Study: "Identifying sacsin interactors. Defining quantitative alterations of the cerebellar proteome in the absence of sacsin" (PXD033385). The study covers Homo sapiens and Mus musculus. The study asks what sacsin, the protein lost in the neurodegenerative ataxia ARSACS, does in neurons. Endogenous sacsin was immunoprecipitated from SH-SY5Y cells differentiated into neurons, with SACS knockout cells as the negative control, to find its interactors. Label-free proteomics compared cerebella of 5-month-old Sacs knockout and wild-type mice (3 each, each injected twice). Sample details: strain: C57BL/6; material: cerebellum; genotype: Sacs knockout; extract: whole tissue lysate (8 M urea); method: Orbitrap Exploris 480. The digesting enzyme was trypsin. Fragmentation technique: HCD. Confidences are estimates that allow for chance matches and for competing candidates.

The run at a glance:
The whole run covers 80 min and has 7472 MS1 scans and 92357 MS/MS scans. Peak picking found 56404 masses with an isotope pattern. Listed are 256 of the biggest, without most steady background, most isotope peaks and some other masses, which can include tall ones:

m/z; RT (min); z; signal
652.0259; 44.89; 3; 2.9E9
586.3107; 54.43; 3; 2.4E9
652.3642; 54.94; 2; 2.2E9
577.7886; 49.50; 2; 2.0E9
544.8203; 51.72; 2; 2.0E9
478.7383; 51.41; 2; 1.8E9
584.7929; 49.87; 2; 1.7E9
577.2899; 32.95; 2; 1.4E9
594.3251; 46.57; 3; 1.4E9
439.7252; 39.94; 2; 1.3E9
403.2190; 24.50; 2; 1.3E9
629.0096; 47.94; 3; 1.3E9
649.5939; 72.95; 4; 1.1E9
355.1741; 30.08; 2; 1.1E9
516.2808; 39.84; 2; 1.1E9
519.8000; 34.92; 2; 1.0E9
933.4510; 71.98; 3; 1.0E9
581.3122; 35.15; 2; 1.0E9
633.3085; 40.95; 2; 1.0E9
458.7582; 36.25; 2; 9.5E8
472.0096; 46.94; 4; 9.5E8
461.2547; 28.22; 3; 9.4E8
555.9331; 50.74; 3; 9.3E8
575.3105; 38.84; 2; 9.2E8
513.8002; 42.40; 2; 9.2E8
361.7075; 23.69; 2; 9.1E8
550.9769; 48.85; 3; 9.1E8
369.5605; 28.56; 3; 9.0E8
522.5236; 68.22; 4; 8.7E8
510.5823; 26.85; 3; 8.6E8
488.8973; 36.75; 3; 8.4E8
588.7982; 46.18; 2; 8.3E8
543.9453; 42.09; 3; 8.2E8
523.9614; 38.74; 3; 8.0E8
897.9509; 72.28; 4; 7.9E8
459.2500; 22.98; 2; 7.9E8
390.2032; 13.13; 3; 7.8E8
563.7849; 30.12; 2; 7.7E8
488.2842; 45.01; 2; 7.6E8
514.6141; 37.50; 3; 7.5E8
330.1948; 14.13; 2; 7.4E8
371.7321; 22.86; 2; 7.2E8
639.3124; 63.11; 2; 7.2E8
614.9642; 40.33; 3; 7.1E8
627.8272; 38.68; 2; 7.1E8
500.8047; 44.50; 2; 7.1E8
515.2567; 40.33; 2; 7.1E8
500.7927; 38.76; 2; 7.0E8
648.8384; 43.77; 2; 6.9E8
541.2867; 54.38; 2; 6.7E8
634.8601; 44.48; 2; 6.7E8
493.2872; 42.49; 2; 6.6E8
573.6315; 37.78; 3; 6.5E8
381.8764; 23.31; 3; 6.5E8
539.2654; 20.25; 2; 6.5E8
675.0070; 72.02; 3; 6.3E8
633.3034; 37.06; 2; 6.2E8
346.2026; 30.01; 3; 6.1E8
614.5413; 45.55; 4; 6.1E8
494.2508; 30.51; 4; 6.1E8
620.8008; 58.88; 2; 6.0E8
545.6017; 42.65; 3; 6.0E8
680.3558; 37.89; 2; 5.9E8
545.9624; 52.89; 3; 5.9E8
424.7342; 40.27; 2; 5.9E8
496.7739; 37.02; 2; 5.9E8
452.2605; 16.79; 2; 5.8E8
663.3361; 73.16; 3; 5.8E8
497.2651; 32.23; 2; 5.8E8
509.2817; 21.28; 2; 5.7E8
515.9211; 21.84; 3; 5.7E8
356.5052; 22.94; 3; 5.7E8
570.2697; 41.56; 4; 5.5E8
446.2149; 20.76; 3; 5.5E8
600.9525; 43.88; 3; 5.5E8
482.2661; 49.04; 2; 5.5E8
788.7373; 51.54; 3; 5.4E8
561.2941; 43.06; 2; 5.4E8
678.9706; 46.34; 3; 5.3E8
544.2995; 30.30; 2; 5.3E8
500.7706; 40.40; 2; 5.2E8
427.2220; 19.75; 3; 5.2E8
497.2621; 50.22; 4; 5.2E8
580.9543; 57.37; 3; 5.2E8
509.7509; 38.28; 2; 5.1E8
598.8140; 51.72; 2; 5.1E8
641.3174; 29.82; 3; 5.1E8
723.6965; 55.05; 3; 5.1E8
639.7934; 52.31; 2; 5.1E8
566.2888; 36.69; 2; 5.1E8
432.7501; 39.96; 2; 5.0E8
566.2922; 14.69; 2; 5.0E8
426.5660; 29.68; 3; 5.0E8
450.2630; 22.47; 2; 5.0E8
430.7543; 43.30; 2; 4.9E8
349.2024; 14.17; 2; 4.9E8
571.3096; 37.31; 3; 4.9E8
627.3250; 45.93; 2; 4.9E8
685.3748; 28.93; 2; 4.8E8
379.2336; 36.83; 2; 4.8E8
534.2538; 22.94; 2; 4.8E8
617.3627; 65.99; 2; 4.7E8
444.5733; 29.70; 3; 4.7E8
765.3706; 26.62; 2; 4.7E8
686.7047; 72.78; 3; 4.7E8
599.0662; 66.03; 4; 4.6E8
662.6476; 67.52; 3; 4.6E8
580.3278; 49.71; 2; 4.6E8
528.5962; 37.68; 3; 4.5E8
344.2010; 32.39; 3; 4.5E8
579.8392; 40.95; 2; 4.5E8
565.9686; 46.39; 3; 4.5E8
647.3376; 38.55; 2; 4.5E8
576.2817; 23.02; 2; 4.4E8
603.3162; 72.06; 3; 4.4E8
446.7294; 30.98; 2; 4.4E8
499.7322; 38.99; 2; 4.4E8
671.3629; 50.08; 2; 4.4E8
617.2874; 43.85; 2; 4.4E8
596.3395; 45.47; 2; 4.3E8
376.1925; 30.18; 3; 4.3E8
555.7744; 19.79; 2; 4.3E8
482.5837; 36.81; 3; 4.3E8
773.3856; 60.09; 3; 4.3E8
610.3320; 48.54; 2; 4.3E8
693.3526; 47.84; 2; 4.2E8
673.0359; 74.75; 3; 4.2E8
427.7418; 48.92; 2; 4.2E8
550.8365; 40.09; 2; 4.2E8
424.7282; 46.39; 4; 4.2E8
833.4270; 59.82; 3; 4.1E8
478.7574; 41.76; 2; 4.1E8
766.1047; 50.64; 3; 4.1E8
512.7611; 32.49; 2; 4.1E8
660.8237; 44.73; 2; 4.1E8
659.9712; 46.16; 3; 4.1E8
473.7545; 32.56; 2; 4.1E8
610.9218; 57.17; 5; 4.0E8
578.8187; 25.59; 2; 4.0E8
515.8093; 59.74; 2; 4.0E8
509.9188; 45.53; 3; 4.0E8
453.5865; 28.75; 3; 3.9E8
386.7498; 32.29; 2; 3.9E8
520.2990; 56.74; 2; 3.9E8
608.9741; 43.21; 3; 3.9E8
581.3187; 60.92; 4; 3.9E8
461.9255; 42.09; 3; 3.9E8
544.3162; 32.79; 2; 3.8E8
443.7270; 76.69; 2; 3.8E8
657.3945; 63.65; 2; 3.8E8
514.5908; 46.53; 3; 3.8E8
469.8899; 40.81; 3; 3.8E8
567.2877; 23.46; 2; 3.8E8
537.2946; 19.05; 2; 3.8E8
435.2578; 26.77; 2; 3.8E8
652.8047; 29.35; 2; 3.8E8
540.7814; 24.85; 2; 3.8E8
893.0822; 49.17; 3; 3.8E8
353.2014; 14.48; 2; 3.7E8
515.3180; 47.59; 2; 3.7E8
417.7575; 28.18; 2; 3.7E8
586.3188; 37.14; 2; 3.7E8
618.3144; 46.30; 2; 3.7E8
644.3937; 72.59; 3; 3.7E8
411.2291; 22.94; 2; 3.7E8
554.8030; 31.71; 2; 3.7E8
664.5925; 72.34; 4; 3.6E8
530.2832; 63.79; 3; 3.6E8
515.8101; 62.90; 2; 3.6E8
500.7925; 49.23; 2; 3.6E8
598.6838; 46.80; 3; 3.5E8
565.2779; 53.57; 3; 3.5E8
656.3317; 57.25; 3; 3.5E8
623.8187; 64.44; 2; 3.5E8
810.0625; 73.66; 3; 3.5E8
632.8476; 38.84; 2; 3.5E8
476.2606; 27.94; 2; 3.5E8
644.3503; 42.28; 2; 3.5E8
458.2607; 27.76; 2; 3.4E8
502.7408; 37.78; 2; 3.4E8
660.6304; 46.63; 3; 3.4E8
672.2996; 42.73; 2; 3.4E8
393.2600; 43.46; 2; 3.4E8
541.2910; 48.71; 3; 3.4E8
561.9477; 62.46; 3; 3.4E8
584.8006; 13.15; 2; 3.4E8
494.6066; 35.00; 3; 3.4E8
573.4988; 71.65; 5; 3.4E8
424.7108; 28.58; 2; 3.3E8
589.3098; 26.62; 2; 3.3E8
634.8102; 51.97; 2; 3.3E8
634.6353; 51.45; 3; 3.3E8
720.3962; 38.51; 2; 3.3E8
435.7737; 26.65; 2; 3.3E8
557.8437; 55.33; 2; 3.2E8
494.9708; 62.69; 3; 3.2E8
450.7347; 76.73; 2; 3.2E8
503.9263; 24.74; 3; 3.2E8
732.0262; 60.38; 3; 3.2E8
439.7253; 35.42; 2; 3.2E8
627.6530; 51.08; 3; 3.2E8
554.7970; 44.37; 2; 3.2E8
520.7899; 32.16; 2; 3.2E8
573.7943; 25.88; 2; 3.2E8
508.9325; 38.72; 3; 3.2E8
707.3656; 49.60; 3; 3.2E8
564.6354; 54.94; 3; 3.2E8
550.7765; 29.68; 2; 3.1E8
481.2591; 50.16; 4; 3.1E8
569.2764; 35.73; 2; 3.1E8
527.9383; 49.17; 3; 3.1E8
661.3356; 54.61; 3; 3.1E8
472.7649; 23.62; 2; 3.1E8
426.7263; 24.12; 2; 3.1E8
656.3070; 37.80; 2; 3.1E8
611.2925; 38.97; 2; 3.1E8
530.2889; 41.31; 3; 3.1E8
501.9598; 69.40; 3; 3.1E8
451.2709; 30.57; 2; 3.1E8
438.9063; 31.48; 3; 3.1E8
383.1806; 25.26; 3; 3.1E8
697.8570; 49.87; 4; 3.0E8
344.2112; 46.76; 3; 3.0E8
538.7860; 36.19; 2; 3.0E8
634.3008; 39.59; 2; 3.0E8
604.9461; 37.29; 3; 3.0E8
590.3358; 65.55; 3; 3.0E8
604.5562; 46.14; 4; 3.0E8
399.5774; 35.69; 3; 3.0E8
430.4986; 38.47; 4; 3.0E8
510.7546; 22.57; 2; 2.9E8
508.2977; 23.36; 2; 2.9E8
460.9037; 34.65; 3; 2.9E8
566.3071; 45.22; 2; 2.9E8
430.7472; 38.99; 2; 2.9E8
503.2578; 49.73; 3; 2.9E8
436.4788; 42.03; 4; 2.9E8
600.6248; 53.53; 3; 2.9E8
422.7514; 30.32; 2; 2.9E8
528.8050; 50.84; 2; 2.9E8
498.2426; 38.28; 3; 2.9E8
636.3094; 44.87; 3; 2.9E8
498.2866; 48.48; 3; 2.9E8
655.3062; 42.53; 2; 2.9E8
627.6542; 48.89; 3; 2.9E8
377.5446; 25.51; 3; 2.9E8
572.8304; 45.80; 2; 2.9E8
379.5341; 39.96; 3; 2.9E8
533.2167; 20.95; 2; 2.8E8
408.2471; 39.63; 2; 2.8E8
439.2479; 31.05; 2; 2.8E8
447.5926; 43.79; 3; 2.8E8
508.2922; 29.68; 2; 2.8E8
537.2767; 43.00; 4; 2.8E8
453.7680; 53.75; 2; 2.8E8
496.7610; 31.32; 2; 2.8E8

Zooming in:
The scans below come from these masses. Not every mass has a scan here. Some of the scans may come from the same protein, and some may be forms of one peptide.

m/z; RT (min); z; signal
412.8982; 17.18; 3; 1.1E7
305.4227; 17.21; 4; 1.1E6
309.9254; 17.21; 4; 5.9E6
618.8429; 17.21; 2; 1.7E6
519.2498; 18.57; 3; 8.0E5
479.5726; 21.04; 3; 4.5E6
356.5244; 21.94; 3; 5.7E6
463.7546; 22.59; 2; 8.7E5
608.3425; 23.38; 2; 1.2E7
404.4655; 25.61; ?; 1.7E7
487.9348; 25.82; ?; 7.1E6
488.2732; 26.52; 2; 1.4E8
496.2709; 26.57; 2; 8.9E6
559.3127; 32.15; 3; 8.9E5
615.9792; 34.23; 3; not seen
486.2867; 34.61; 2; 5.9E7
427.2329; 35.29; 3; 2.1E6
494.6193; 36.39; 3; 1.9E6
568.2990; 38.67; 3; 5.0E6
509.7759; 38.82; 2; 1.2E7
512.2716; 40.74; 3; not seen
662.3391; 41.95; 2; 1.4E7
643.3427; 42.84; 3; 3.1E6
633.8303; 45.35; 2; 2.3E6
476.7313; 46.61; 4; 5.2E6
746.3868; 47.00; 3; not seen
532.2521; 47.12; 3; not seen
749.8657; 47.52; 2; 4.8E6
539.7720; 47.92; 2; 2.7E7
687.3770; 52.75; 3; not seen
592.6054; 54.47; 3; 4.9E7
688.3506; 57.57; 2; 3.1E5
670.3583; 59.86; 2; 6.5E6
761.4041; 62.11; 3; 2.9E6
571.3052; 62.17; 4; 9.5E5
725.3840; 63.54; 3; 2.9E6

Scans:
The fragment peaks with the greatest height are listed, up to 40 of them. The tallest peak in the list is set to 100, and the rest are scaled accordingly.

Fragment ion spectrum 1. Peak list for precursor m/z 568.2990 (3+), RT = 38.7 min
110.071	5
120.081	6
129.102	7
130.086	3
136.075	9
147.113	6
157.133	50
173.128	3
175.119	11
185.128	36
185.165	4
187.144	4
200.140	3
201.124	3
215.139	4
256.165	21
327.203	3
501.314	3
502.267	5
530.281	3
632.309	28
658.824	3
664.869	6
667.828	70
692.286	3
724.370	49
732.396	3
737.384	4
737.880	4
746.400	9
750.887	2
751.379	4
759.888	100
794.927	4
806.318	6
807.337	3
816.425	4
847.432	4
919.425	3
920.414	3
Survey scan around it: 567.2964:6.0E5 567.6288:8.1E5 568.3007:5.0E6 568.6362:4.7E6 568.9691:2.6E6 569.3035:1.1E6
Sequence: ALALAMERDGSSGGVIR
P(correct): 0.99
Source protein: Proteasome subunit beta type-6 (Psmb6, Q60692)
Annotation: y15++ = 759.888, y13++ = 667.828, a2 = 157.133, y14++ = 724.370, b2 = 185.128, y12++ = 632.309, b3 = 256.165, y1 = 175.119, y10++ = 502.267, y9 = 847.432, y15-NH3++ = 751.379, y16++ = 816.425, y8 = 732.396, y5 = 501.314, internal-GGVI = 327.203, y15-H2O++ = 750.887

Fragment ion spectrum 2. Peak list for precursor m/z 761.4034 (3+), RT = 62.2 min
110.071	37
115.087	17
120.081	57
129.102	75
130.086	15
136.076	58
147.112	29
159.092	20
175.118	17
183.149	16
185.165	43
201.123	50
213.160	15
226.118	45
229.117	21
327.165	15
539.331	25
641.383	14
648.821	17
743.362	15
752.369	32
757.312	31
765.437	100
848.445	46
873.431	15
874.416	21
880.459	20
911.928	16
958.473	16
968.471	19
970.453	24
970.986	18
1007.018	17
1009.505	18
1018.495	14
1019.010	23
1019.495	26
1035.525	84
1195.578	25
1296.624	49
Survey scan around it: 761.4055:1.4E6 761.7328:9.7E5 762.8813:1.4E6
Sequence: VIGPGYPIRALVGDEAELPC[Carbamidomethyl]R
P(correct): 0.90
Source protein: Myelin-oligodendrocyte glycoprotein (Mog, Q61885)
Annotation: y19++ = 1035.525, imm Y = 136.076, y15++ = 848.445, a2 = 185.165, y7 = 874.416, y1 = 175.118, y18++ = 1007.018, y17++ = 958.473, b2 = 213.160

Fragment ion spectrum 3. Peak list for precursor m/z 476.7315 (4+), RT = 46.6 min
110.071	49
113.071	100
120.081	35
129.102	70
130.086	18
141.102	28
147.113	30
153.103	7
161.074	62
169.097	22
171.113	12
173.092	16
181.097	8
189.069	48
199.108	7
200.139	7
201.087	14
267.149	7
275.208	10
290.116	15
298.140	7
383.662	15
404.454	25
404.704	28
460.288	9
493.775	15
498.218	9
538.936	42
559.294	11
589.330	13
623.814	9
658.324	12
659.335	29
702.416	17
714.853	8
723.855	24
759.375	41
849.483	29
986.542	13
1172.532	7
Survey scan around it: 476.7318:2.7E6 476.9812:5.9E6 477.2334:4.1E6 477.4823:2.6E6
Sequence: GMTPAEAEMHFLENAKK
P(correct): 0.99
Source protein: Band 4.1-like protein 3 (Epb41l3, Q9WV92)
Annotation: y1-H2O = 129.102, a2 = 161.074, imm H = 110.071, b2 = 189.069, y14+++ = 538.936, y13++ = 759.375, imm F = 120.081, y1 = 147.113, y11++ = 659.335, y7 = 849.483, y14++++ M+1 = 404.704, internal-PA-CO = 141.102, y14++++ = 404.454, y12++ = 723.855, internal-PA = 169.097, y1-NH3 = 130.086, y6 = 702.416, internal-AE-CO = 173.092, b3 = 290.116, y8++ = 493.775, internal-AE = 201.087, y5 = 589.330, y8 = 986.542, internal-TP-CO = 171.113, y9++ = 559.294, y2 = 275.208, y10++ = 623.814, y4 = 460.288, internal-PAEAE = 498.218, internal-TP-H2O = 181.097, y12-H2O++ = 714.853, internal-AK = 200.139, internal-PAE = 298.140, internal-TP = 199.108

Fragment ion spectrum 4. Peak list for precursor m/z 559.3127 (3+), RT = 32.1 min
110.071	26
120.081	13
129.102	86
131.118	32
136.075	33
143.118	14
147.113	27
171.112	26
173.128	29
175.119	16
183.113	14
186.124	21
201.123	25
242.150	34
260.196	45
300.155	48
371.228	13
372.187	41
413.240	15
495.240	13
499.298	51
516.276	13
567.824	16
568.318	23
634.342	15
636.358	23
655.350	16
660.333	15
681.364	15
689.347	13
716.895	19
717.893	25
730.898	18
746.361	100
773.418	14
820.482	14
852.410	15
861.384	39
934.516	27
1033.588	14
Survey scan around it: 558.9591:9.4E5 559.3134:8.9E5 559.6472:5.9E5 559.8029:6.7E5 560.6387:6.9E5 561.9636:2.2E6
Sequence: LQGSGVTVNALHPGVAR
P(correct): 0.99
Source protein: Retinol dehydrogenase 13 (Rdh13, Q8CEE7)
Annotation: y5 = 499.298, b2 = 242.150, y9 = 934.516, imm H = 110.071, y15++ = 717.893, y6 = 636.358, y1 = 175.119, y11++ = 567.824, y10 = 1033.588, y16-NH3++ = 773.418, y8 = 820.482

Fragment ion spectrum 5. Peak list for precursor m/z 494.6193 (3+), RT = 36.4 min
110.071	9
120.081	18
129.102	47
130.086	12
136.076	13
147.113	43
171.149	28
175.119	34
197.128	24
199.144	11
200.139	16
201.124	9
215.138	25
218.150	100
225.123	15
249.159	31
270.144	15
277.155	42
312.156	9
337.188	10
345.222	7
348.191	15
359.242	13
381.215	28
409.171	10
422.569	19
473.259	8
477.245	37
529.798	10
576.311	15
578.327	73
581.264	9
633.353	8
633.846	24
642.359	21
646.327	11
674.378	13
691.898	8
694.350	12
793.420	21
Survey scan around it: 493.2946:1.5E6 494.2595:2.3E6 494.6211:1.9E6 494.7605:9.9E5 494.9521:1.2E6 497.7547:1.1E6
Sequence: VVQPLTLDRDVAR
P(correct): 0.99
Source protein: Protein lin-7 homolog A (Lin7a, Q8JZS0)
Annotation: y10++ = 578.327, y1 = 175.119, a2 = 171.149, y11-NH3++ = 633.846, y11++ = 642.359, b2 = 199.144, y9++ = 529.798, y12++ = 691.898, y11-H2O++ = 633.353, y8++ = 473.259, y3 = 345.222

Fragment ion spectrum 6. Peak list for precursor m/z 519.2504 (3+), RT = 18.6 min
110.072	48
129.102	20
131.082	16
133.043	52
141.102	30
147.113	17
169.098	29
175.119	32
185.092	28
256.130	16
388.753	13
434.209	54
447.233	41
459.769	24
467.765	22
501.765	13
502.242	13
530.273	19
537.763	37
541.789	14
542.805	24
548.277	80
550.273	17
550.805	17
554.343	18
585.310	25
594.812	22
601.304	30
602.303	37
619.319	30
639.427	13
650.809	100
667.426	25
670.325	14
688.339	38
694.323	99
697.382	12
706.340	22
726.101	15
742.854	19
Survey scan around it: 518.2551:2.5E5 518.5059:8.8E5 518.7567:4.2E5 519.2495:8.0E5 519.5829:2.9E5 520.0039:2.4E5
Sequence: APSPEAEDEEVARR
P(correct): 0.90
Source protein: Retinol dehydrogenase 13 (Rdh13, Q8CEE7)
Annotation: y11++ = 650.809, y12++ = 694.323, y11+++ = 434.209, y9++ = 537.763, y1 = 175.119, a2 = 141.102, b2 = 169.098, y13++ = 742.854, b3 = 256.130, y8++ = 502.242

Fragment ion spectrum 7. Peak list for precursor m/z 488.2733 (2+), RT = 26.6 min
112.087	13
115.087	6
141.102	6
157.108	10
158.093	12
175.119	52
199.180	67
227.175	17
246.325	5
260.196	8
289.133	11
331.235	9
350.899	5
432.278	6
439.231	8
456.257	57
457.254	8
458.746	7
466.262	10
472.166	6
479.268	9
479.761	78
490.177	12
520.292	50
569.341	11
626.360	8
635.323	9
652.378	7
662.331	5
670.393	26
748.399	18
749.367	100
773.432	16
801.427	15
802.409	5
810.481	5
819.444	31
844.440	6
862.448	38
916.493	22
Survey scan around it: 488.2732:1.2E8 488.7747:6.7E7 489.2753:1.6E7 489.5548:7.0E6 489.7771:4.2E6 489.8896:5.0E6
Sequence: RALDLTMR
P(correct): 0.99
Source protein: Cytochrome b-c1 complex subunit 7 (Uqcrb, Q9D855)
Annotation: parent-NH3++ = 479.761, b4 = 456.257, y1 = 175.119, y4 = 520.292, y7 = 819.444, b6 = 670.393, y6 = 748.399, a7 = 773.432, b7 = 801.427, imm R-NH3 = 112.087, y1-NH3 = 158.093, y2-NH3 = 289.133, b5 = 569.341, y1-H2O = 157.108, y5 = 635.323, parent-H2O++ = 479.268, b4-NH3 = 439.231, b6-H2O = 652.378, y7-NH3 = 802.409

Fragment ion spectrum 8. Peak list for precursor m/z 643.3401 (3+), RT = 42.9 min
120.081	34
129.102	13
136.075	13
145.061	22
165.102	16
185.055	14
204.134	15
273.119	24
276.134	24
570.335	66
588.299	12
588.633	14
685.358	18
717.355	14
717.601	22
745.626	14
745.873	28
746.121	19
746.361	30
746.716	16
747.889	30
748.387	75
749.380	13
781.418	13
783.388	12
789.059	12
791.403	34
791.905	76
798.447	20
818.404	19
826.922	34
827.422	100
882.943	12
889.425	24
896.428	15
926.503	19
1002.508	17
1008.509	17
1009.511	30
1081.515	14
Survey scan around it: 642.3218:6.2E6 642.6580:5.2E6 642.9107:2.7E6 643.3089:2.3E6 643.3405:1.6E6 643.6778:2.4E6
Sequence: YNRNGVNALQLDPALNR
P(correct): 0.90
Source protein: WD repeat-containing protein 48 (Wdr48, Q8BH57)
Annotation: y5 = 570.335, b8 = 889.425, y7 = 798.447, y8 = 926.503, y6 = 685.358, b9 = 1002.508, imm Y = 136.075, y7-NH3 = 781.418

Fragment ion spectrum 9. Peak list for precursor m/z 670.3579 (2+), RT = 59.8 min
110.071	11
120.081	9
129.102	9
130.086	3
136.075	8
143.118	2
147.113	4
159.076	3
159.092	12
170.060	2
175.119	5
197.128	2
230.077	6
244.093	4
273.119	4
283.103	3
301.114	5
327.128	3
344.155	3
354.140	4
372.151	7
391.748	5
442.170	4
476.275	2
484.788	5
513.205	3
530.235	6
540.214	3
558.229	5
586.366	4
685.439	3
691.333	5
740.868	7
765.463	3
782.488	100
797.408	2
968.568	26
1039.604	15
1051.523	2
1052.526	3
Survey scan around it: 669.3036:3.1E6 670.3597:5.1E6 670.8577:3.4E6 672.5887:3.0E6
Sequence: GDGAAWPVQGLIR
P(correct): 0.99
Source protein: NADH dehydrogenase [ubiquinone] flavoprotein 1, mitochondrial (Ndufv1, Q91YT0)
Annotation: y7 = 782.488, y8 = 968.568, y9 = 1039.604, imm W = 159.092, b5 = 372.151, b3 = 230.077, a6 = 530.235, b4 = 301.114, b6 = 558.229, y7++ = 391.748, y1 = 175.119, y8++ = 484.788, b5-H2O = 354.140, a4 = 273.119, internal-DGA = 244.093, y5 = 586.366, b4-H2O = 283.103, y6 = 685.439, a5 = 344.155, y7-NH3 = 765.463, y8-NH3++ = 476.275, internal-PV = 197.128

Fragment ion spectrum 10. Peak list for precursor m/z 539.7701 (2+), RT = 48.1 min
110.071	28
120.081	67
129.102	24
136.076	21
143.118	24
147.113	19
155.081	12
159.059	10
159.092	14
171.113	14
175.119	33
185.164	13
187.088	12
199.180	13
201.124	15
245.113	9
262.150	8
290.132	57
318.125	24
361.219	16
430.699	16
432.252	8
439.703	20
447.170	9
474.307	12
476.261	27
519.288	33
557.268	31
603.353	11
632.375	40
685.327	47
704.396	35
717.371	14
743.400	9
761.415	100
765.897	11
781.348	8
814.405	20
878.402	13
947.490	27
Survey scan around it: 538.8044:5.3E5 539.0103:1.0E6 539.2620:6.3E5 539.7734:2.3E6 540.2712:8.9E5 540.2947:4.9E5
Sequence: MWELSAVSR
P(correct): 0.99
Source protein: Annexin A6 (Anxa6, P14824)
Annotation: y7 = 761.415, a2 = 290.132, y6 = 632.375, y5 = 519.288, y1 = 175.119, y8 = 947.490, internal-AV-CO = 143.118, b2 = 318.125, y3 = 361.219, internal-LS = 201.124, internal-AV = 171.113, imm W = 159.092, y7-H2O = 743.400, b3 = 447.170, y2 = 262.150, y4 = 432.252

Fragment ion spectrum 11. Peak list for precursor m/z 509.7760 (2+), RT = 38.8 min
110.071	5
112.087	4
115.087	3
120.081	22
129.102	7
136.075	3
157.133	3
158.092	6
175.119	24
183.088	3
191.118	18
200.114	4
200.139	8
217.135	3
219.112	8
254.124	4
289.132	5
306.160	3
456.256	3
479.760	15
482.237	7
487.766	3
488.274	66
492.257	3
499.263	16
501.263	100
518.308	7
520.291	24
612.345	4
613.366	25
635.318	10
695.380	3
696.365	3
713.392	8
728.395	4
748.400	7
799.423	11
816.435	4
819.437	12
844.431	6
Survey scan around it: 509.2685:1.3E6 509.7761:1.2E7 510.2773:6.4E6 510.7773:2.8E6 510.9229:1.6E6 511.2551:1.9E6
Against scan 7, this peptide measures about 43.01 Da heavier. Recurring here: that scan's y1, y4, y5, y6 and y7. Moved by the same mass: scan 7's b4 to 499.263, b5 to 612.345, b6 to 713.392, b7 to 844.431.
Sequence: [Carbamyl]-RALDLTMR
P(correct): 0.90
Source protein: Cytochrome b-c1 complex subunit 7 (Uqcrb, Q9D855)
Annotation: parent-NH3++ = 501.263, y4 = 520.291, y1 = 175.119, b4 = 499.263, y7 = 819.437, y5 = 635.318, b6 = 713.392, b4-NH3 = 482.237, y6 = 748.400, y1-NH3 = 158.092, b7 = 844.431, y2-NH3 = 289.132, b5 = 612.345, b1 = 200.114, a7 = 816.435, b2-NH3 = 254.124, imm R-NH3 = 112.087, b6-NH3 = 696.365, b6-H2O = 695.380, y2 = 306.160

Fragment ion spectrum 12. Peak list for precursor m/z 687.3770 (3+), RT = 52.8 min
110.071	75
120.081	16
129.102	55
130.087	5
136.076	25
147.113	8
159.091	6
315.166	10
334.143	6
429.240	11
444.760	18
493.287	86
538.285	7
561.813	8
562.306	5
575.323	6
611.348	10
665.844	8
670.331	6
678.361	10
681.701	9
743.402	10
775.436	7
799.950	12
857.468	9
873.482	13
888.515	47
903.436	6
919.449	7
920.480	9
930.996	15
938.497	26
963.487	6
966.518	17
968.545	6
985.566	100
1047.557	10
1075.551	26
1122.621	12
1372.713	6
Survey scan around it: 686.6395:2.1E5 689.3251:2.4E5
Sequence: KADFILSYHPPIFRPMK
P(correct): 0.99
Source protein: NIF3-like protein 1 (Nif3l1, Q9EQ80)
Annotation: y8 = 985.566, y8++ = 493.287, imm H = 110.071, y1-H2O = 129.102, y7 = 888.515, b8 = 938.497, b9 = 1075.551, imm Y = 136.076, y7++ = 444.760, y16++ = 966.518, imm F = 120.081, y15++ = 930.996, y14++ = 873.482, y9 = 1122.621, y13++ = 799.950, y12++ = 743.402, b3 = 315.166, a9 = 1047.557, parent-NH3+++ = 681.701, b8-H2O = 920.480, y1 = 147.113, y9++ = 561.813, b7 = 775.436, b9++ = 538.285, internal-ADF = 334.143, y8-NH3 = 968.545, b5 = 575.323, y11 = 1372.713, y1-NH3 = 130.087

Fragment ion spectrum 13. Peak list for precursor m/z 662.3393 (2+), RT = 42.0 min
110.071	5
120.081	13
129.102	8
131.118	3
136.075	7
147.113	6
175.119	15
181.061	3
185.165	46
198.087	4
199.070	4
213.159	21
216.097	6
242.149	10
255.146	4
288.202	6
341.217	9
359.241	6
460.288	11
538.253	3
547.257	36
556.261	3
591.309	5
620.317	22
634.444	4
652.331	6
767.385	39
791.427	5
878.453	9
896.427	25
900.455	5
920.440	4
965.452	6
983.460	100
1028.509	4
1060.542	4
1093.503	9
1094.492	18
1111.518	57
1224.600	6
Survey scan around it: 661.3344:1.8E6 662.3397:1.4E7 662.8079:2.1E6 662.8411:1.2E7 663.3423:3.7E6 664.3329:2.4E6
Sequence: VLQSEFC[Carbamidomethyl]TAIR
P(correct): 0.99
Source protein: Protein lin-7 homolog A (Lin7a, Q8JZS0)
Annotation: y8 = 983.460, y9 = 1111.518, a2 = 185.165, y6 = 767.385, y9-H2O++ = 547.257, y7 = 896.427, y5 = 620.317, b2 = 213.159, y9-NH3 = 1094.492, y1 = 175.119, imm F = 120.081, y4 = 460.288, internal-LQ = 242.149, b3 = 341.217, y9-H2O = 1093.503, internal-QS = 216.097, y2 = 288.202, y3 = 359.241, y10 = 1224.600, internal-QS-H2O = 198.087, y9++ = 556.261

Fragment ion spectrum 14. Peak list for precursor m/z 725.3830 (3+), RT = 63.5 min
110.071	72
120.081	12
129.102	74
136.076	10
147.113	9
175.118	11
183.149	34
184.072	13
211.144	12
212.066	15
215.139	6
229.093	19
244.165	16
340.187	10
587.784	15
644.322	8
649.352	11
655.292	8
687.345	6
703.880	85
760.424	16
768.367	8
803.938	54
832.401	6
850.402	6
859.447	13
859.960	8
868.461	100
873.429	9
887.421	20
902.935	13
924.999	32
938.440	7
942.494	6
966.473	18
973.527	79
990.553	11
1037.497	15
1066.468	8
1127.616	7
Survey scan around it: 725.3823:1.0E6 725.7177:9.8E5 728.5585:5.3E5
Sequence: NNPIESIPSYAFNRVPSLR
P(correct): 0.90
Source protein: Leucine-rich repeat-containing protein 4B (Lrrc4b, P0C192)
Annotation: y15++ = 868.461, y12++ = 703.880, y17++ = 973.527, y14++ = 803.938, internal-PI-CO = 183.149, y16++ = 924.999, b2 = 229.093, y13++ = 760.424, b2-NH3 = 212.066, y15-H2O++ = 859.447, imm F = 120.081, internal-PI = 211.144, y17+++ = 649.352, y1 = 175.118, internal-PIE = 340.187, imm Y = 136.076

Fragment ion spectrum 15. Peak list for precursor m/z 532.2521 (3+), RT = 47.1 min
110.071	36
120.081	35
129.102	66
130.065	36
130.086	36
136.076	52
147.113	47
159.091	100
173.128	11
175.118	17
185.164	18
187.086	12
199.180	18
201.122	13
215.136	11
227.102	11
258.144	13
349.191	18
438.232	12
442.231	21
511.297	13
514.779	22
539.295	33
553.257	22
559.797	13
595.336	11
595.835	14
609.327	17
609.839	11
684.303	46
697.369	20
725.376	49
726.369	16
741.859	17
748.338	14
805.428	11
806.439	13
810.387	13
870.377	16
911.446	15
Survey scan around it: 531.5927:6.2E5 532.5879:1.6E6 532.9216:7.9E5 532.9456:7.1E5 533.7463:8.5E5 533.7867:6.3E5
Sequence: VGRPEWWMDYQK
P(correct): 0.99
Source protein: Proenkephalin-A (Penk, P22005)
Annotation: imm W = 159.091, a2 = 129.102, imm Y = 136.076, b6 = 725.376, y1 = 147.113, y5 = 684.303, y1-NH3 = 130.086, b5 = 539.295, y4 = 553.257, a6 = 697.369, y6 = 870.377, b7 = 911.446, y11++ = 748.338, y2-NH3 = 258.144, a5 = 511.297, y3 = 438.232, internal-PE = 227.102

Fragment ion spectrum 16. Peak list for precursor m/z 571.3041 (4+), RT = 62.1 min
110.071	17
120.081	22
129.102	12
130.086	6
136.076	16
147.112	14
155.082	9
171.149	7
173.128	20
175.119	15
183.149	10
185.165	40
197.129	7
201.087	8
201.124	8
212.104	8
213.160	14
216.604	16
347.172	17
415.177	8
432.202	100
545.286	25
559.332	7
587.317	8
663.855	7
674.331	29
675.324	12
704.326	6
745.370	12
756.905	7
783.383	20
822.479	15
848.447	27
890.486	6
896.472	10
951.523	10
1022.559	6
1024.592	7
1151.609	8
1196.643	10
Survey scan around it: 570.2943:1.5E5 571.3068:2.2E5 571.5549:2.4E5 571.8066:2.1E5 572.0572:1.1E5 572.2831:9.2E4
The same neutral mass as scan 2, at another charge and at about the same time. Shared peaks include that scan's b2, y1 and y15++.
Sequence: VIGPGYPIRALVGDEAELPC[Carbamidomethyl]R
P(correct): 0.90
Source protein: Myelin-oligodendrocyte glycoprotein (Mog, Q61885)
Annotation: y3 = 432.202, a2 = 185.165, y5 = 674.331, y15++ = 848.447, y4 = 545.286, y3++ = 216.604, imm Y = 136.076, y1 = 175.119, b2 = 213.160, y6 = 745.370, internal-GP = 155.082, internal-GPG = 212.104, internal-EA = 201.087, y3-NH3 = 415.177, b6 = 587.317, b10 = 1024.592

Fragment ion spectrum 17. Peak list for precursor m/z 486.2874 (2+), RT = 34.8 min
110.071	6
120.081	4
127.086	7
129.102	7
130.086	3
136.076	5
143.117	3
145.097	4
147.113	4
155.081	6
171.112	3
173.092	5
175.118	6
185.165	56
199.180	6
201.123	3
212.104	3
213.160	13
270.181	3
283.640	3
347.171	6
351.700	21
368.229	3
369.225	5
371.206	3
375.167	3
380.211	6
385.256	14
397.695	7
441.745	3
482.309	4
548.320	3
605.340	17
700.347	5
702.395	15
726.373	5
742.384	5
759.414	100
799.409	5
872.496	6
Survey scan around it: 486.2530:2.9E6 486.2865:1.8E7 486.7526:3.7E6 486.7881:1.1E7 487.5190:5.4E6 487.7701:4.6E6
Relative to scan 2, the neutral mass is about 1310.63 Da lighter. Recurring here: scan 2's b2 and y1. Shifted by that mass, divided by the ion's charge: that scan's y18++ to 351.700 (y6++ here), y19++ to 380.211 (y7++ here).
Sequence: VIGPGYPIR
P(correct): 0.99
Source protein: Myelin-oligodendrocyte glycoprotein (Mog, Q61885)
Annotation: y7 = 759.414, a2 = 185.165, y6++ = 351.700, y5 = 605.340, y6 = 702.395, y3 = 385.256, b2 = 213.160, internal-GP-CO = 127.086, y8 = 872.496, y1 = 175.118, y7++ = 380.211, internal-GP = 155.081, imm Y = 136.076, y7-NH3 = 742.384, internal-GPG = 212.104, internal-IG = 171.112, y4 = 548.320, internal-IG-CO = 143.117, y3-NH3 = 368.229, b3 = 270.181, internal-GPGY = 375.167

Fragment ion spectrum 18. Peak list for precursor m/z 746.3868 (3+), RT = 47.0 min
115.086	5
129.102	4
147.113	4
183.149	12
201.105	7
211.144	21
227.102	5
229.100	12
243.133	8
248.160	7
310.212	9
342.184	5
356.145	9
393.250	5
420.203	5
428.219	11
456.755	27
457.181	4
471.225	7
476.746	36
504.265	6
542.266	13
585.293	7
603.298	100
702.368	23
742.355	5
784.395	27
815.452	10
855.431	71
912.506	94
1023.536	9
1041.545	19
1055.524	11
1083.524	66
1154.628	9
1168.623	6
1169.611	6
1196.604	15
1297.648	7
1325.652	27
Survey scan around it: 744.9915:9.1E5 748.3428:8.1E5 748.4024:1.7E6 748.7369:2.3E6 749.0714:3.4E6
Sequence: LAARQEDAPMIEPLVPEETK
P(correct): 0.99
Source protein: Band 4.1-like protein 3 (Epb41l3, Q9WV92)
Annotation: y5 = 603.298, y8 = 912.506, b8 = 855.431, b10 = 1083.524, b9++ = 476.746, b7 = 784.395, b12 = 1325.652, y8++ = 456.755, y6 = 702.368, internal-PL = 211.144, y9 = 1041.545, b11 = 1196.604, b10++ = 542.266, internal-PM = 229.100, internal-PL-CO = 183.149, b8++ = 428.219, a10 = 1055.524, y7 = 815.452, y9-H2O = 1023.536, internal-PEE = 356.145, y10 = 1154.628, internal-PLV = 310.212, internal-IE = 243.133, y5-H2O = 585.293, a12 = 1297.648, y2 = 248.160, internal-PMIE = 471.225, internal-PM-CO = 201.105, internal-PMI = 342.184, internal-EP = 227.102, y1-H2O = 129.102, y1 = 147.113

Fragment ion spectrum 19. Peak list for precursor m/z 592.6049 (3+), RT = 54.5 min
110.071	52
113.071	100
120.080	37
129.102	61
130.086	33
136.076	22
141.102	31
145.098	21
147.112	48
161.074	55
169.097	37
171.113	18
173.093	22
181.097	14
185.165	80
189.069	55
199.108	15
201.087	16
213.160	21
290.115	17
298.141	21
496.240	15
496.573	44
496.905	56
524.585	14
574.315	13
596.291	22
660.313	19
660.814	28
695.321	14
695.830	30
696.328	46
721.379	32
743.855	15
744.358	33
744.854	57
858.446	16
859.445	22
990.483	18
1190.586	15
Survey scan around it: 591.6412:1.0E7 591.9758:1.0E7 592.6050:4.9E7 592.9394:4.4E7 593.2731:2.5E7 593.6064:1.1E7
Against scan 3, the neutral mass is about 128.10 Da lighter. The peaks in common include scan 3's b2, b3 and y1. Moved by the same mass, divided by the ion's charge: that scan's y6 to 574.315 (y5 here), y7 to 721.379 (y6 here), y8 to 858.446 (y7 here), y13++ to 695.321 (y12++ here).
Sequence: GMTPAEAEMHFLENAK
P(correct): 0.90
Source protein: Band 4.1-like protein 3 (Epb41l3, Q9WV92)
Annotation: y1-H2O = 129.102, a2 = 161.074, b2 = 189.069, imm H = 110.071, y1 = 147.112, imm F = 120.080, y1-NH3 = 130.086, y6 = 721.379, b3 = 290.115, y7 = 858.446, y13++ = 743.855, y12++ = 695.321, y5 = 574.315

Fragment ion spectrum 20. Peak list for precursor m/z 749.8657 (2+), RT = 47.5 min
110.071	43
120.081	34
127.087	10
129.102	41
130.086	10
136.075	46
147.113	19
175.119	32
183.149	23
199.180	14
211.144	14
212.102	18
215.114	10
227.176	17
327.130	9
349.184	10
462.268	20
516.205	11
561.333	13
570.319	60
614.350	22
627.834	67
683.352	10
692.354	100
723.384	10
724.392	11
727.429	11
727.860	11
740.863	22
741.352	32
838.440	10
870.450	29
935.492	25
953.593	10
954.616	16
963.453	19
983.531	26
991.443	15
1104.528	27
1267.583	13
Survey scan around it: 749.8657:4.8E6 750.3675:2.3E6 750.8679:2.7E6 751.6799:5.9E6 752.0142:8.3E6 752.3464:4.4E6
Sequence: DEDRIFTNLYGR
P(correct): 0.99
Source protein: NADH dehydrogenase [ubiquinone] flavoprotein 1, mitochondrial (Ndufv1, Q91YT0)
Annotation: y11++ = 692.354, y10++ = 627.834, y9++ = 570.319, imm Y = 136.075, imm F = 120.081, y1 = 175.119, parent-NH3++ = 741.352, y7 = 870.450, b9 = 1104.528, y8 = 983.531, parent-H2O++ = 740.863, a8 = 963.453, b8 = 991.443, b10 = 1267.583, b4 = 516.205, y6 = 723.384, y2-NH3 = 215.114, y11-H2O++ = 683.352

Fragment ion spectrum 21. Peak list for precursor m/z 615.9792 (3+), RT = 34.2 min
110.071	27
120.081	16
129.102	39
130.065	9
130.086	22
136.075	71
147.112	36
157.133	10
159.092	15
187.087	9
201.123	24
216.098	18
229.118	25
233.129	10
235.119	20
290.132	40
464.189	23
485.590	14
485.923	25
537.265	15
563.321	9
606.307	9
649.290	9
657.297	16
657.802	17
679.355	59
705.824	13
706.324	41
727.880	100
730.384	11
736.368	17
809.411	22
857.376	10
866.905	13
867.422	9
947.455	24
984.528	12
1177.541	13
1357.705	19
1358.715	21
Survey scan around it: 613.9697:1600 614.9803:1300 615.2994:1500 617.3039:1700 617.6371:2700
Sequence: IDYPPEFHQRPGYVK
P(correct): 0.90
Source protein: YTH domain-containing protein 1 (Ythdc1, E9Q5K9)
Annotation: y12++ = 727.880, imm Y = 136.075, y11++ = 679.355, y1-H2O = 129.102, y1 = 147.112, imm H = 110.071, b2 = 229.118, y12+++ M+1 = 485.923, a2 = 201.123, y1-NH3 = 130.086, y13++ = 809.411, y11 M+1 = 1358.715, y11 = 1357.705, imm F = 120.081, y12+++ = 485.590, y8 = 984.528, y5 = 563.321

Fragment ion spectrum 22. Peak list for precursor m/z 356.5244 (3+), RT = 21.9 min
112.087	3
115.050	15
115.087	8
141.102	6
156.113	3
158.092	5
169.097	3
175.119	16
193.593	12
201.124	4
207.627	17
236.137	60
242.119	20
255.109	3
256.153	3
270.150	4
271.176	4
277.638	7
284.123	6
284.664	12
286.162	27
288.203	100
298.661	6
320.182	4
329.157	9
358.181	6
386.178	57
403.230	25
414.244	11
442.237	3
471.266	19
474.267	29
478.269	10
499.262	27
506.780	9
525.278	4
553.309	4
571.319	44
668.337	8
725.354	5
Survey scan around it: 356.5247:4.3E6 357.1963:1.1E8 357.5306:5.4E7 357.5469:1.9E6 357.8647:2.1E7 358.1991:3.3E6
Sequence: RSASPEPAPR
P(correct): 0.60
Source protein: Rho guanine nucleotide exchange factor 15 (ARHGEF15, O94989, Homo sapiens), if the peptide is right
Annotation: b5 = 499.262, a5 = 471.266, y1 = 175.119, b7 = 725.354, b3++ = 158.092, imm R-NH3 = 112.087

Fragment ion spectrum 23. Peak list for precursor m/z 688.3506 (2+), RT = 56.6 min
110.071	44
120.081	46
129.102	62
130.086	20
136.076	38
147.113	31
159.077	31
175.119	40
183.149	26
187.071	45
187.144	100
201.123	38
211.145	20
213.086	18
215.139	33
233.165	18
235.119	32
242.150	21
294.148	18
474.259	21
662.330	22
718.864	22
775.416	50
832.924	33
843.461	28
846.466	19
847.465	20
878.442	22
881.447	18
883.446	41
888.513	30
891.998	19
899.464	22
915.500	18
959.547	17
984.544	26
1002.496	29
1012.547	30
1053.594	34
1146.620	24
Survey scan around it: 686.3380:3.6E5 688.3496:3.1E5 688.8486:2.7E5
Sequence: GEETALIESIEGK
P(correct): 0.99
Source protein: NADH dehydrogenase [ubiquinone] flavoprotein 1, mitochondrial (Ndufv1, Q91YT0)
Annotation: y1-H2O = 129.102, y7 = 775.416, b2 = 187.071, y1 = 147.113, a2 = 159.077, y8 = 888.513, y6 = 662.330, y1-NH3 = 130.086, y9 = 959.547

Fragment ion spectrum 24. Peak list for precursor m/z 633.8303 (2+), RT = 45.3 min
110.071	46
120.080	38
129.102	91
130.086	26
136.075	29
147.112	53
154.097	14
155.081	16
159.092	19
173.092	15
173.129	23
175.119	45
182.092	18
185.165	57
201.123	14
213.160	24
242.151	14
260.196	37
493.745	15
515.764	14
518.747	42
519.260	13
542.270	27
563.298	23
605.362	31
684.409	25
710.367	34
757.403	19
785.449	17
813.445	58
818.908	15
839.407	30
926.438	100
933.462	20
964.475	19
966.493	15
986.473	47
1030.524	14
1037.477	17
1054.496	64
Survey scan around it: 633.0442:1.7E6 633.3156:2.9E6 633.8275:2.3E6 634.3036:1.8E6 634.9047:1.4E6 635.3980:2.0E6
Compared with scan 13, the neutral mass is about 57.02 Da lighter. The peaks in common include that scan's b2 and y1. Moved by the same mass: scan 13's y5 to 563.298, y6 to 710.367, y7 to 839.407, y8 to 926.438, y9 to 1054.496.
Sequence: VLQSEFCTAIR
P(correct): 0.99
Source protein: Protein lin-7 homolog A (Lin7a, Q8JZS0)
Annotation: y8 = 926.438, y9 = 1054.496, a2 = 185.165, y1 = 175.119, y9-H2O++ = 518.747, imm F = 120.080, y6 = 710.367, y7 = 839.407, b2 = 213.160, y5 = 563.298, y9-NH3 = 1037.477

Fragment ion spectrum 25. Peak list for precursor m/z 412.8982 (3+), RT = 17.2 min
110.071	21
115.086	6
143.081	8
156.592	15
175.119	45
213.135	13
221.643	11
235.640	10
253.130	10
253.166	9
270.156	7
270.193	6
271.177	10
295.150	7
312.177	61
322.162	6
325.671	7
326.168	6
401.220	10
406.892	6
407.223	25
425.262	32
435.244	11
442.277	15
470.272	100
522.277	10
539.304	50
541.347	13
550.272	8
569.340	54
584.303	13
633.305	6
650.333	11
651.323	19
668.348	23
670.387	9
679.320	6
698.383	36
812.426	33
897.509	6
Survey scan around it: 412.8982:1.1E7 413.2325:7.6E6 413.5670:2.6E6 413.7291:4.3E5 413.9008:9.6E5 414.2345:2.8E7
Sequence: LRAEVENLHR
P(correct): 0.99
Source protein: Myelin-oligodendrocyte glycoprotein (Mog, Q61885)
Annotation: b4 = 470.272, y2 = 312.177, b5 = 569.340, y4 = 539.304, y1 = 175.119, b6 = 698.383, b7 = 812.426, y3 = 425.262, parent-NH3+++ = 407.223, y5 = 668.348, imm H = 110.071, y5-NH3 = 651.323, a4 = 442.277, y2++ = 156.592, a5 = 541.347, y3++ = 213.135, y5-H2O = 650.333, y4-NH3 = 522.277, b4++ = 235.640, a6 = 670.387, b2-NH3 = 253.166, y4++ = 270.156, y5-H2O++ = 325.671, y2-NH3 = 295.150, parent-H2O+++ = 406.892, b2 = 270.193

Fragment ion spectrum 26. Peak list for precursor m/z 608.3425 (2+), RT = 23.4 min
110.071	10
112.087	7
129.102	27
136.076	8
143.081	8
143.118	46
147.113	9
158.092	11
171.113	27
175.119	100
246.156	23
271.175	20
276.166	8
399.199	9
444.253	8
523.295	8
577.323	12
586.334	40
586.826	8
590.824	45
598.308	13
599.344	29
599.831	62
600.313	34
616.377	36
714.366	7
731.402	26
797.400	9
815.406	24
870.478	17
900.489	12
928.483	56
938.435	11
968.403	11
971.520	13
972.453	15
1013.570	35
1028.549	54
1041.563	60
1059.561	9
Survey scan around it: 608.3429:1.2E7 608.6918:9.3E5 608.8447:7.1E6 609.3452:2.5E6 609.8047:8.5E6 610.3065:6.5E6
Sequence: GLGTRDNTLIR
P(correct): 0.99
Source protein: Annexin A6 (Anxa6, P14824)
Annotation: y1 = 175.119, parent-NH3++ = 599.831, b10 = 1041.563, b9 = 928.483, y9-NH3 = 1028.549, a2 = 143.118, y5 = 616.377, a10 = 1013.570, b6 = 600.313, parent-H2O++ = 599.344, b2 = 171.113, y6 = 731.402, b8 = 815.406, y2-NH3 = 271.175, y7-NH3 = 870.478, y8-NH3 = 971.520, a9 = 900.489, y1-NH3 = 158.092, b8-H2O++ = 399.199, b8-H2O = 797.400, y9++ = 523.295, y7++ = 444.253, imm R-NH3 = 112.087, b7 = 714.366

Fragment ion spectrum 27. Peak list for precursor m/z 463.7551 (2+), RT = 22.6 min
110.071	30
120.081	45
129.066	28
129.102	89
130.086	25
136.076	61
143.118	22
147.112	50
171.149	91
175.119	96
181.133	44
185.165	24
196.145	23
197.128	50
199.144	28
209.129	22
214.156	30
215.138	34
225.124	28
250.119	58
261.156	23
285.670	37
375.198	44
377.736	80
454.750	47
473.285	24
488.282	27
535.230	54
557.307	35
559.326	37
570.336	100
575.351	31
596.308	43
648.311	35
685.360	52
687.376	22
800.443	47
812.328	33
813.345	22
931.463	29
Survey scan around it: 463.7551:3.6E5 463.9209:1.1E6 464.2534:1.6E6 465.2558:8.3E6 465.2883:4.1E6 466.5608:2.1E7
Sequence: QLDPALNR
P(correct): 0.99
Source protein: WD repeat-containing protein 48 (Wdr48, Q8BH57)
Annotation: y5 = 570.336, y1 = 175.119, y6 = 685.360, parent-H2O++ = 454.750, y5++ = 285.670, a2 = 214.156, b2-NH3 = 225.124, y4 = 473.285

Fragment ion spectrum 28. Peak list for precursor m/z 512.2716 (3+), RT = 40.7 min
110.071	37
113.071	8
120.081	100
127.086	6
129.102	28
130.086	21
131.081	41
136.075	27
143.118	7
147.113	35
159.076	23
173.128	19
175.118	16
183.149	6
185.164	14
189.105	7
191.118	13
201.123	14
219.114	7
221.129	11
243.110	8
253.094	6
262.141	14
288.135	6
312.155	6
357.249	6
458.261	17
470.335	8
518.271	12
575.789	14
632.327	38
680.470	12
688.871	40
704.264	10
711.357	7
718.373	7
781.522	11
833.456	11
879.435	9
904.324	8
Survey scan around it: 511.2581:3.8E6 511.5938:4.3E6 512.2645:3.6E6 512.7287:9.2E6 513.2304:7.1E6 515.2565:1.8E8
Sequence: SALIDRPAPYFER
P(correct): 0.99
Source protein: Band 4.1-like protein 3 (Epb41l3, Q9WV92)
Annotation: imm F = 120.081, a2 = 131.081, y11++ = 688.871, y10++ = 632.327, imm Y = 136.075, b2 = 159.076, y1 = 175.118, y9++ = 575.789, y8++ = 518.271, y7 = 879.435

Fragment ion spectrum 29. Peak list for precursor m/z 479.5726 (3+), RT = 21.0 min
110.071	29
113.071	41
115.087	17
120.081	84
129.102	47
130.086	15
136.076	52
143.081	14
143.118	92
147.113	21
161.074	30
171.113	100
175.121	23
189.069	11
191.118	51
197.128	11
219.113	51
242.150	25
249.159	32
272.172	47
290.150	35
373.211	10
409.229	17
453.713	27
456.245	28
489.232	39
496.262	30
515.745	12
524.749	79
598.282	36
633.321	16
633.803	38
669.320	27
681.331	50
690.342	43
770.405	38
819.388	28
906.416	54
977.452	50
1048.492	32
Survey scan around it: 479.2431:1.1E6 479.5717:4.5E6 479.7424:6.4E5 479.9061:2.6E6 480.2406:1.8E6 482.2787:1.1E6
Sequence: VAAFAASEGHSHPR
P(correct): 0.99
Source protein: Protein lin-7 homolog A (Lin7a, Q8JZS0) (or a close relative)
Annotation: b2 = 171.113, a2 = 143.118, imm F = 120.081, y10++ = 524.749, y8 = 906.416, internal-AF-CO = 191.118, internal-AF = 219.113, y9 = 977.452, y2 = 272.172, y6 = 690.342, y9++ = 489.232, y12++ = 633.803, y11++ = 598.282, internal-AAF = 290.150, y10 = 1048.492, y4 = 496.262, imm H = 110.071, y7 = 819.388, y13++ = 669.320, y8++ = 453.713, b3 = 242.150, y1 = 175.121, y3 = 409.229, internal-AA-CO = 115.087, y5 = 633.321, internal-AA = 143.081, y10-H2O++ = 515.745

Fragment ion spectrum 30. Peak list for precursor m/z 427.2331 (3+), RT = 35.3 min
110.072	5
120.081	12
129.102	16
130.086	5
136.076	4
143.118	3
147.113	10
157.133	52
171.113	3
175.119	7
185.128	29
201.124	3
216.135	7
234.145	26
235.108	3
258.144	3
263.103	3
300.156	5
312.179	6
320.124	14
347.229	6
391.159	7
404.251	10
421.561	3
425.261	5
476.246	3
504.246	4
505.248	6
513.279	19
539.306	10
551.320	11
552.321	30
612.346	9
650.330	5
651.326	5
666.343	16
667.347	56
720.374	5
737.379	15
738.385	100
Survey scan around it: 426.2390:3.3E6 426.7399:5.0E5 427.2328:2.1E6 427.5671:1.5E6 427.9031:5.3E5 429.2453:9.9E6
Compared with scan 25, the neutral mass is about 43.00 Da heavier. The peaks in common include scan 25's y1, y2, y3 and y4. Moved by the same mass: scan 25's b4 to 513.279, b5 to 612.346.
Sequence: [Carbamyl]-LRAEVENLHR
P(correct): 0.60
Source protein: Myelin-oligodendrocyte glycoprotein (Mog, Q61885), if the peptide is right
Annotation: b4 = 513.279, a1 = 129.102, y4 = 539.306, b5 = 612.346, y1 = 175.119, y2 = 312.179, imm H = 110.072, y5-NH3 = 651.326, y3 = 425.261, b8-NH3++ = 476.246, parent-NH3+++ = 421.561

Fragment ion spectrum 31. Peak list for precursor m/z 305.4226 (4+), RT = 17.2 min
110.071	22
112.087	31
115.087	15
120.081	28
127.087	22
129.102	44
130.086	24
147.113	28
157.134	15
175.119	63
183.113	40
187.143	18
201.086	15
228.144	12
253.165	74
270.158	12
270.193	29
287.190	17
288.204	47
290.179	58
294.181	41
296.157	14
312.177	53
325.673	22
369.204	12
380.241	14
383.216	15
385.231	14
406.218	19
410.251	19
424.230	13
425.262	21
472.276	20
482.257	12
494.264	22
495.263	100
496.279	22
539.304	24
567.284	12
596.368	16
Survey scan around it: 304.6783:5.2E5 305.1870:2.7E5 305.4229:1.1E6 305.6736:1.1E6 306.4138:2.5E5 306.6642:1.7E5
Relative to scan 25, the neutral mass is about 18.01 Da lighter. Shared peaks include scan 25's b2, y1, y2, y3, y4 and y4++.
Sequence: LRAEVE[Dehydrated]NLHR
P(correct): 0.80
Other possibilities: LRAE[Dehydrated]VENLHR (0.10)
Positional isomers that this scan does not fully resolve.
Source protein: Myelin-oligodendrocyte glycoprotein (Mog, Q61885)
Annotation (first sequence): b2-NH3 = 253.165, y1 = 175.119, y2 = 312.177, imm R-NH3 = 112.087, b2 = 270.193, y4 = 539.304, imm H = 110.071, b2-NH3++ = 127.087, y5++ = 325.673, y3 = 425.262, y4++ = 270.158, y9+++ = 369.204

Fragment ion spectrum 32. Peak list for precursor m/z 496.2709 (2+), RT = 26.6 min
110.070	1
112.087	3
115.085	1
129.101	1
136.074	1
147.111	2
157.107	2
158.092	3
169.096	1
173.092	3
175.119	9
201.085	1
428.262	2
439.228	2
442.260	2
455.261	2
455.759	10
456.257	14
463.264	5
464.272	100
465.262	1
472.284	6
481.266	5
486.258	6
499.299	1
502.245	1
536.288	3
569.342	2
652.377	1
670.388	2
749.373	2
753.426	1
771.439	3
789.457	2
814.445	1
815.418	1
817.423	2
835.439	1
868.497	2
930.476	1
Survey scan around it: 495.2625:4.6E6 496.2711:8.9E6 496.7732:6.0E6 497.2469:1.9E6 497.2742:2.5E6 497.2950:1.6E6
Compared with scan 7, this peptide measures about 16.00 Da heavier. Shared peaks include scan 7's b4, b5, b6 and y1. Shifted by that mass: scan 7's b7 to 817.423, y4 to 536.288, y7 to 835.439.
Sequence: RALDLTM[Oxidation]R
P(correct): 0.99
Source protein: Cytochrome b-c1 complex subunit 7 (Uqcrb, Q9D855)
Annotation: parent-CH4SO++ = 464.272, b4 = 456.257, y1 = 175.119, y7-CH4SO = 771.439, y1-NH3 = 158.092, y4 = 536.288, imm R-NH3 = 112.087, b6 = 670.388, b7 = 817.423, b5 = 569.342, a4 = 428.262, y1-H2O = 157.107, b4-NH3 = 439.228, b7-CH4SO = 753.426, b6-H2O = 652.377, y7 = 835.439

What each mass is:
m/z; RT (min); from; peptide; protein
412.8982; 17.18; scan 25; LRAEVENLHR; Mog
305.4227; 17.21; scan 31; LRAEVE[Dehydrated]NLHR (site uncertain); Mog
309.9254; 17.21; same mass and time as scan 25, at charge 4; LRAEVENLHR; Mog
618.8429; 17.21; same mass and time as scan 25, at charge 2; LRAEVENLHR; Mog
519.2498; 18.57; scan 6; APSPEAEDEEVARR; Rdh13
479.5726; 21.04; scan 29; VAAFAASEGHSHPR; Lin7a (or a close relative)
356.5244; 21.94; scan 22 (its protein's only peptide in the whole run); RSASPEPAPR (uncertain); ARHGEF15, if the peptide is right (rests on one peptide)
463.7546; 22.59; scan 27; QLDPALNR; Wdr48
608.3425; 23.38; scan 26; GLGTRDNTLIR; Anxa6
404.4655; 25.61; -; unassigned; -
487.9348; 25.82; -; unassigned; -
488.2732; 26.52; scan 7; RALDLTMR; Uqcrb
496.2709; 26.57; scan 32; RALDLTM[Oxidation]R; Uqcrb
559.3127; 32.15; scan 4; LQGSGVTVNALHPGVAR; Rdh13
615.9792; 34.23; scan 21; IDYPPEFHQRPGYVK; Ythdc1
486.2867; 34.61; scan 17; VIGPGYPIR; Mog
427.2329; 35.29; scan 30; [Carbamyl]-LRAEVENLHR (uncertain); Mog, if the peptide is right
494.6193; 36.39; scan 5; VVQPLTLDRDVAR; Lin7a
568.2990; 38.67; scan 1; ALALAMERDGSSGGVIR; Psmb6
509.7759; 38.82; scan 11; [Carbamyl]-RALDLTMR; Uqcrb
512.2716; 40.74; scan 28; SALIDRPAPYFER; Epb41l3
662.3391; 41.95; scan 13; VLQSEFC[Carbamidomethyl]TAIR; Lin7a
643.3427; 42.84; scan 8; YNRNGVNALQLDPALNR; Wdr48
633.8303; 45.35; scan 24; VLQSEFCTAIR; Lin7a
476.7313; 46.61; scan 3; GMTPAEAEMHFLENAKK; Epb41l3
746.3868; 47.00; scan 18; LAARQEDAPMIEPLVPEETK; Epb41l3
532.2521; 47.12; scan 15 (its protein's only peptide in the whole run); VGRPEWWMDYQK; Penk (rests on one peptide)
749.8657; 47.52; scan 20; DEDRIFTNLYGR; Ndufv1
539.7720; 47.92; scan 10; MWELSAVSR; Anxa6
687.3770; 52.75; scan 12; KADFILSYHPPIFRPMK; Nif3l1
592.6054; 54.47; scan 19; GMTPAEAEMHFLENAK; Epb41l3
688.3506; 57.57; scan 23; GEETALIESIEGK; Ndufv1
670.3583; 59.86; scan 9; GDGAAWPVQGLIR; Ndufv1
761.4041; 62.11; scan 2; VIGPGYPIRALVGDEAELPC[Carbamidomethyl]R; Mog
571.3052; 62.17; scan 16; VIGPGYPIRALVGDEAELPC[Carbamidomethyl]R; Mog
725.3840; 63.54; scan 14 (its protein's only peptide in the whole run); NNPIESIPSYAFNRVPSLR; Lrrc4b (rests on one peptide)

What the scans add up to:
- Scans 2, 16, 17, 25 and 31: 3 peptides of Myelin-oligodendrocyte glycoprotein (Mog, Q61885). These scans cover residues 33-53 and 185-194 of its 246 residues. Scan 30 may belong here too.
- Scans 3, 18, 19 and 28: 4 peptides of Band 4.1-like protein 3 (Epb41l3, Q9WV92). These scans cover residues 284-300, 428-440 and 605-624 of its 929 residues.
- Scans 4 and 6: 2 peptides of Retinol dehydrogenase 13 (Rdh13, Q8CEE7). These scans cover residues 218-234 and 295-308 of its 334 residues.
- Scans 5, 13, 24 and 29: 3 peptides of Protein lin-7 homolog A (Lin7a, Q8JZS0). These scans cover residues 19-31, 56-66 and 94-107 of its 233 residues. 1 of the peptides could also come from a close relative.
- Scans 8 and 27: 2 peptides of WD repeat-containing protein 48 (Wdr48, Q8BH57). These scans cover residues 28-44 of its 676 residues.
- Scans 9, 20 and 23: 3 peptides of NADH dehydrogenase [ubiquinone] flavoprotein 1, mitochondrial (Ndufv1, Q91YT0). These scans cover residues 37-48, 207-219 and 428-440 of its 464 residues.
- Scans 10 and 26: 2 peptides of Annexin A6 (Anxa6, P14824). These scans cover residues 266-276 and 342-350 of its 673 residues.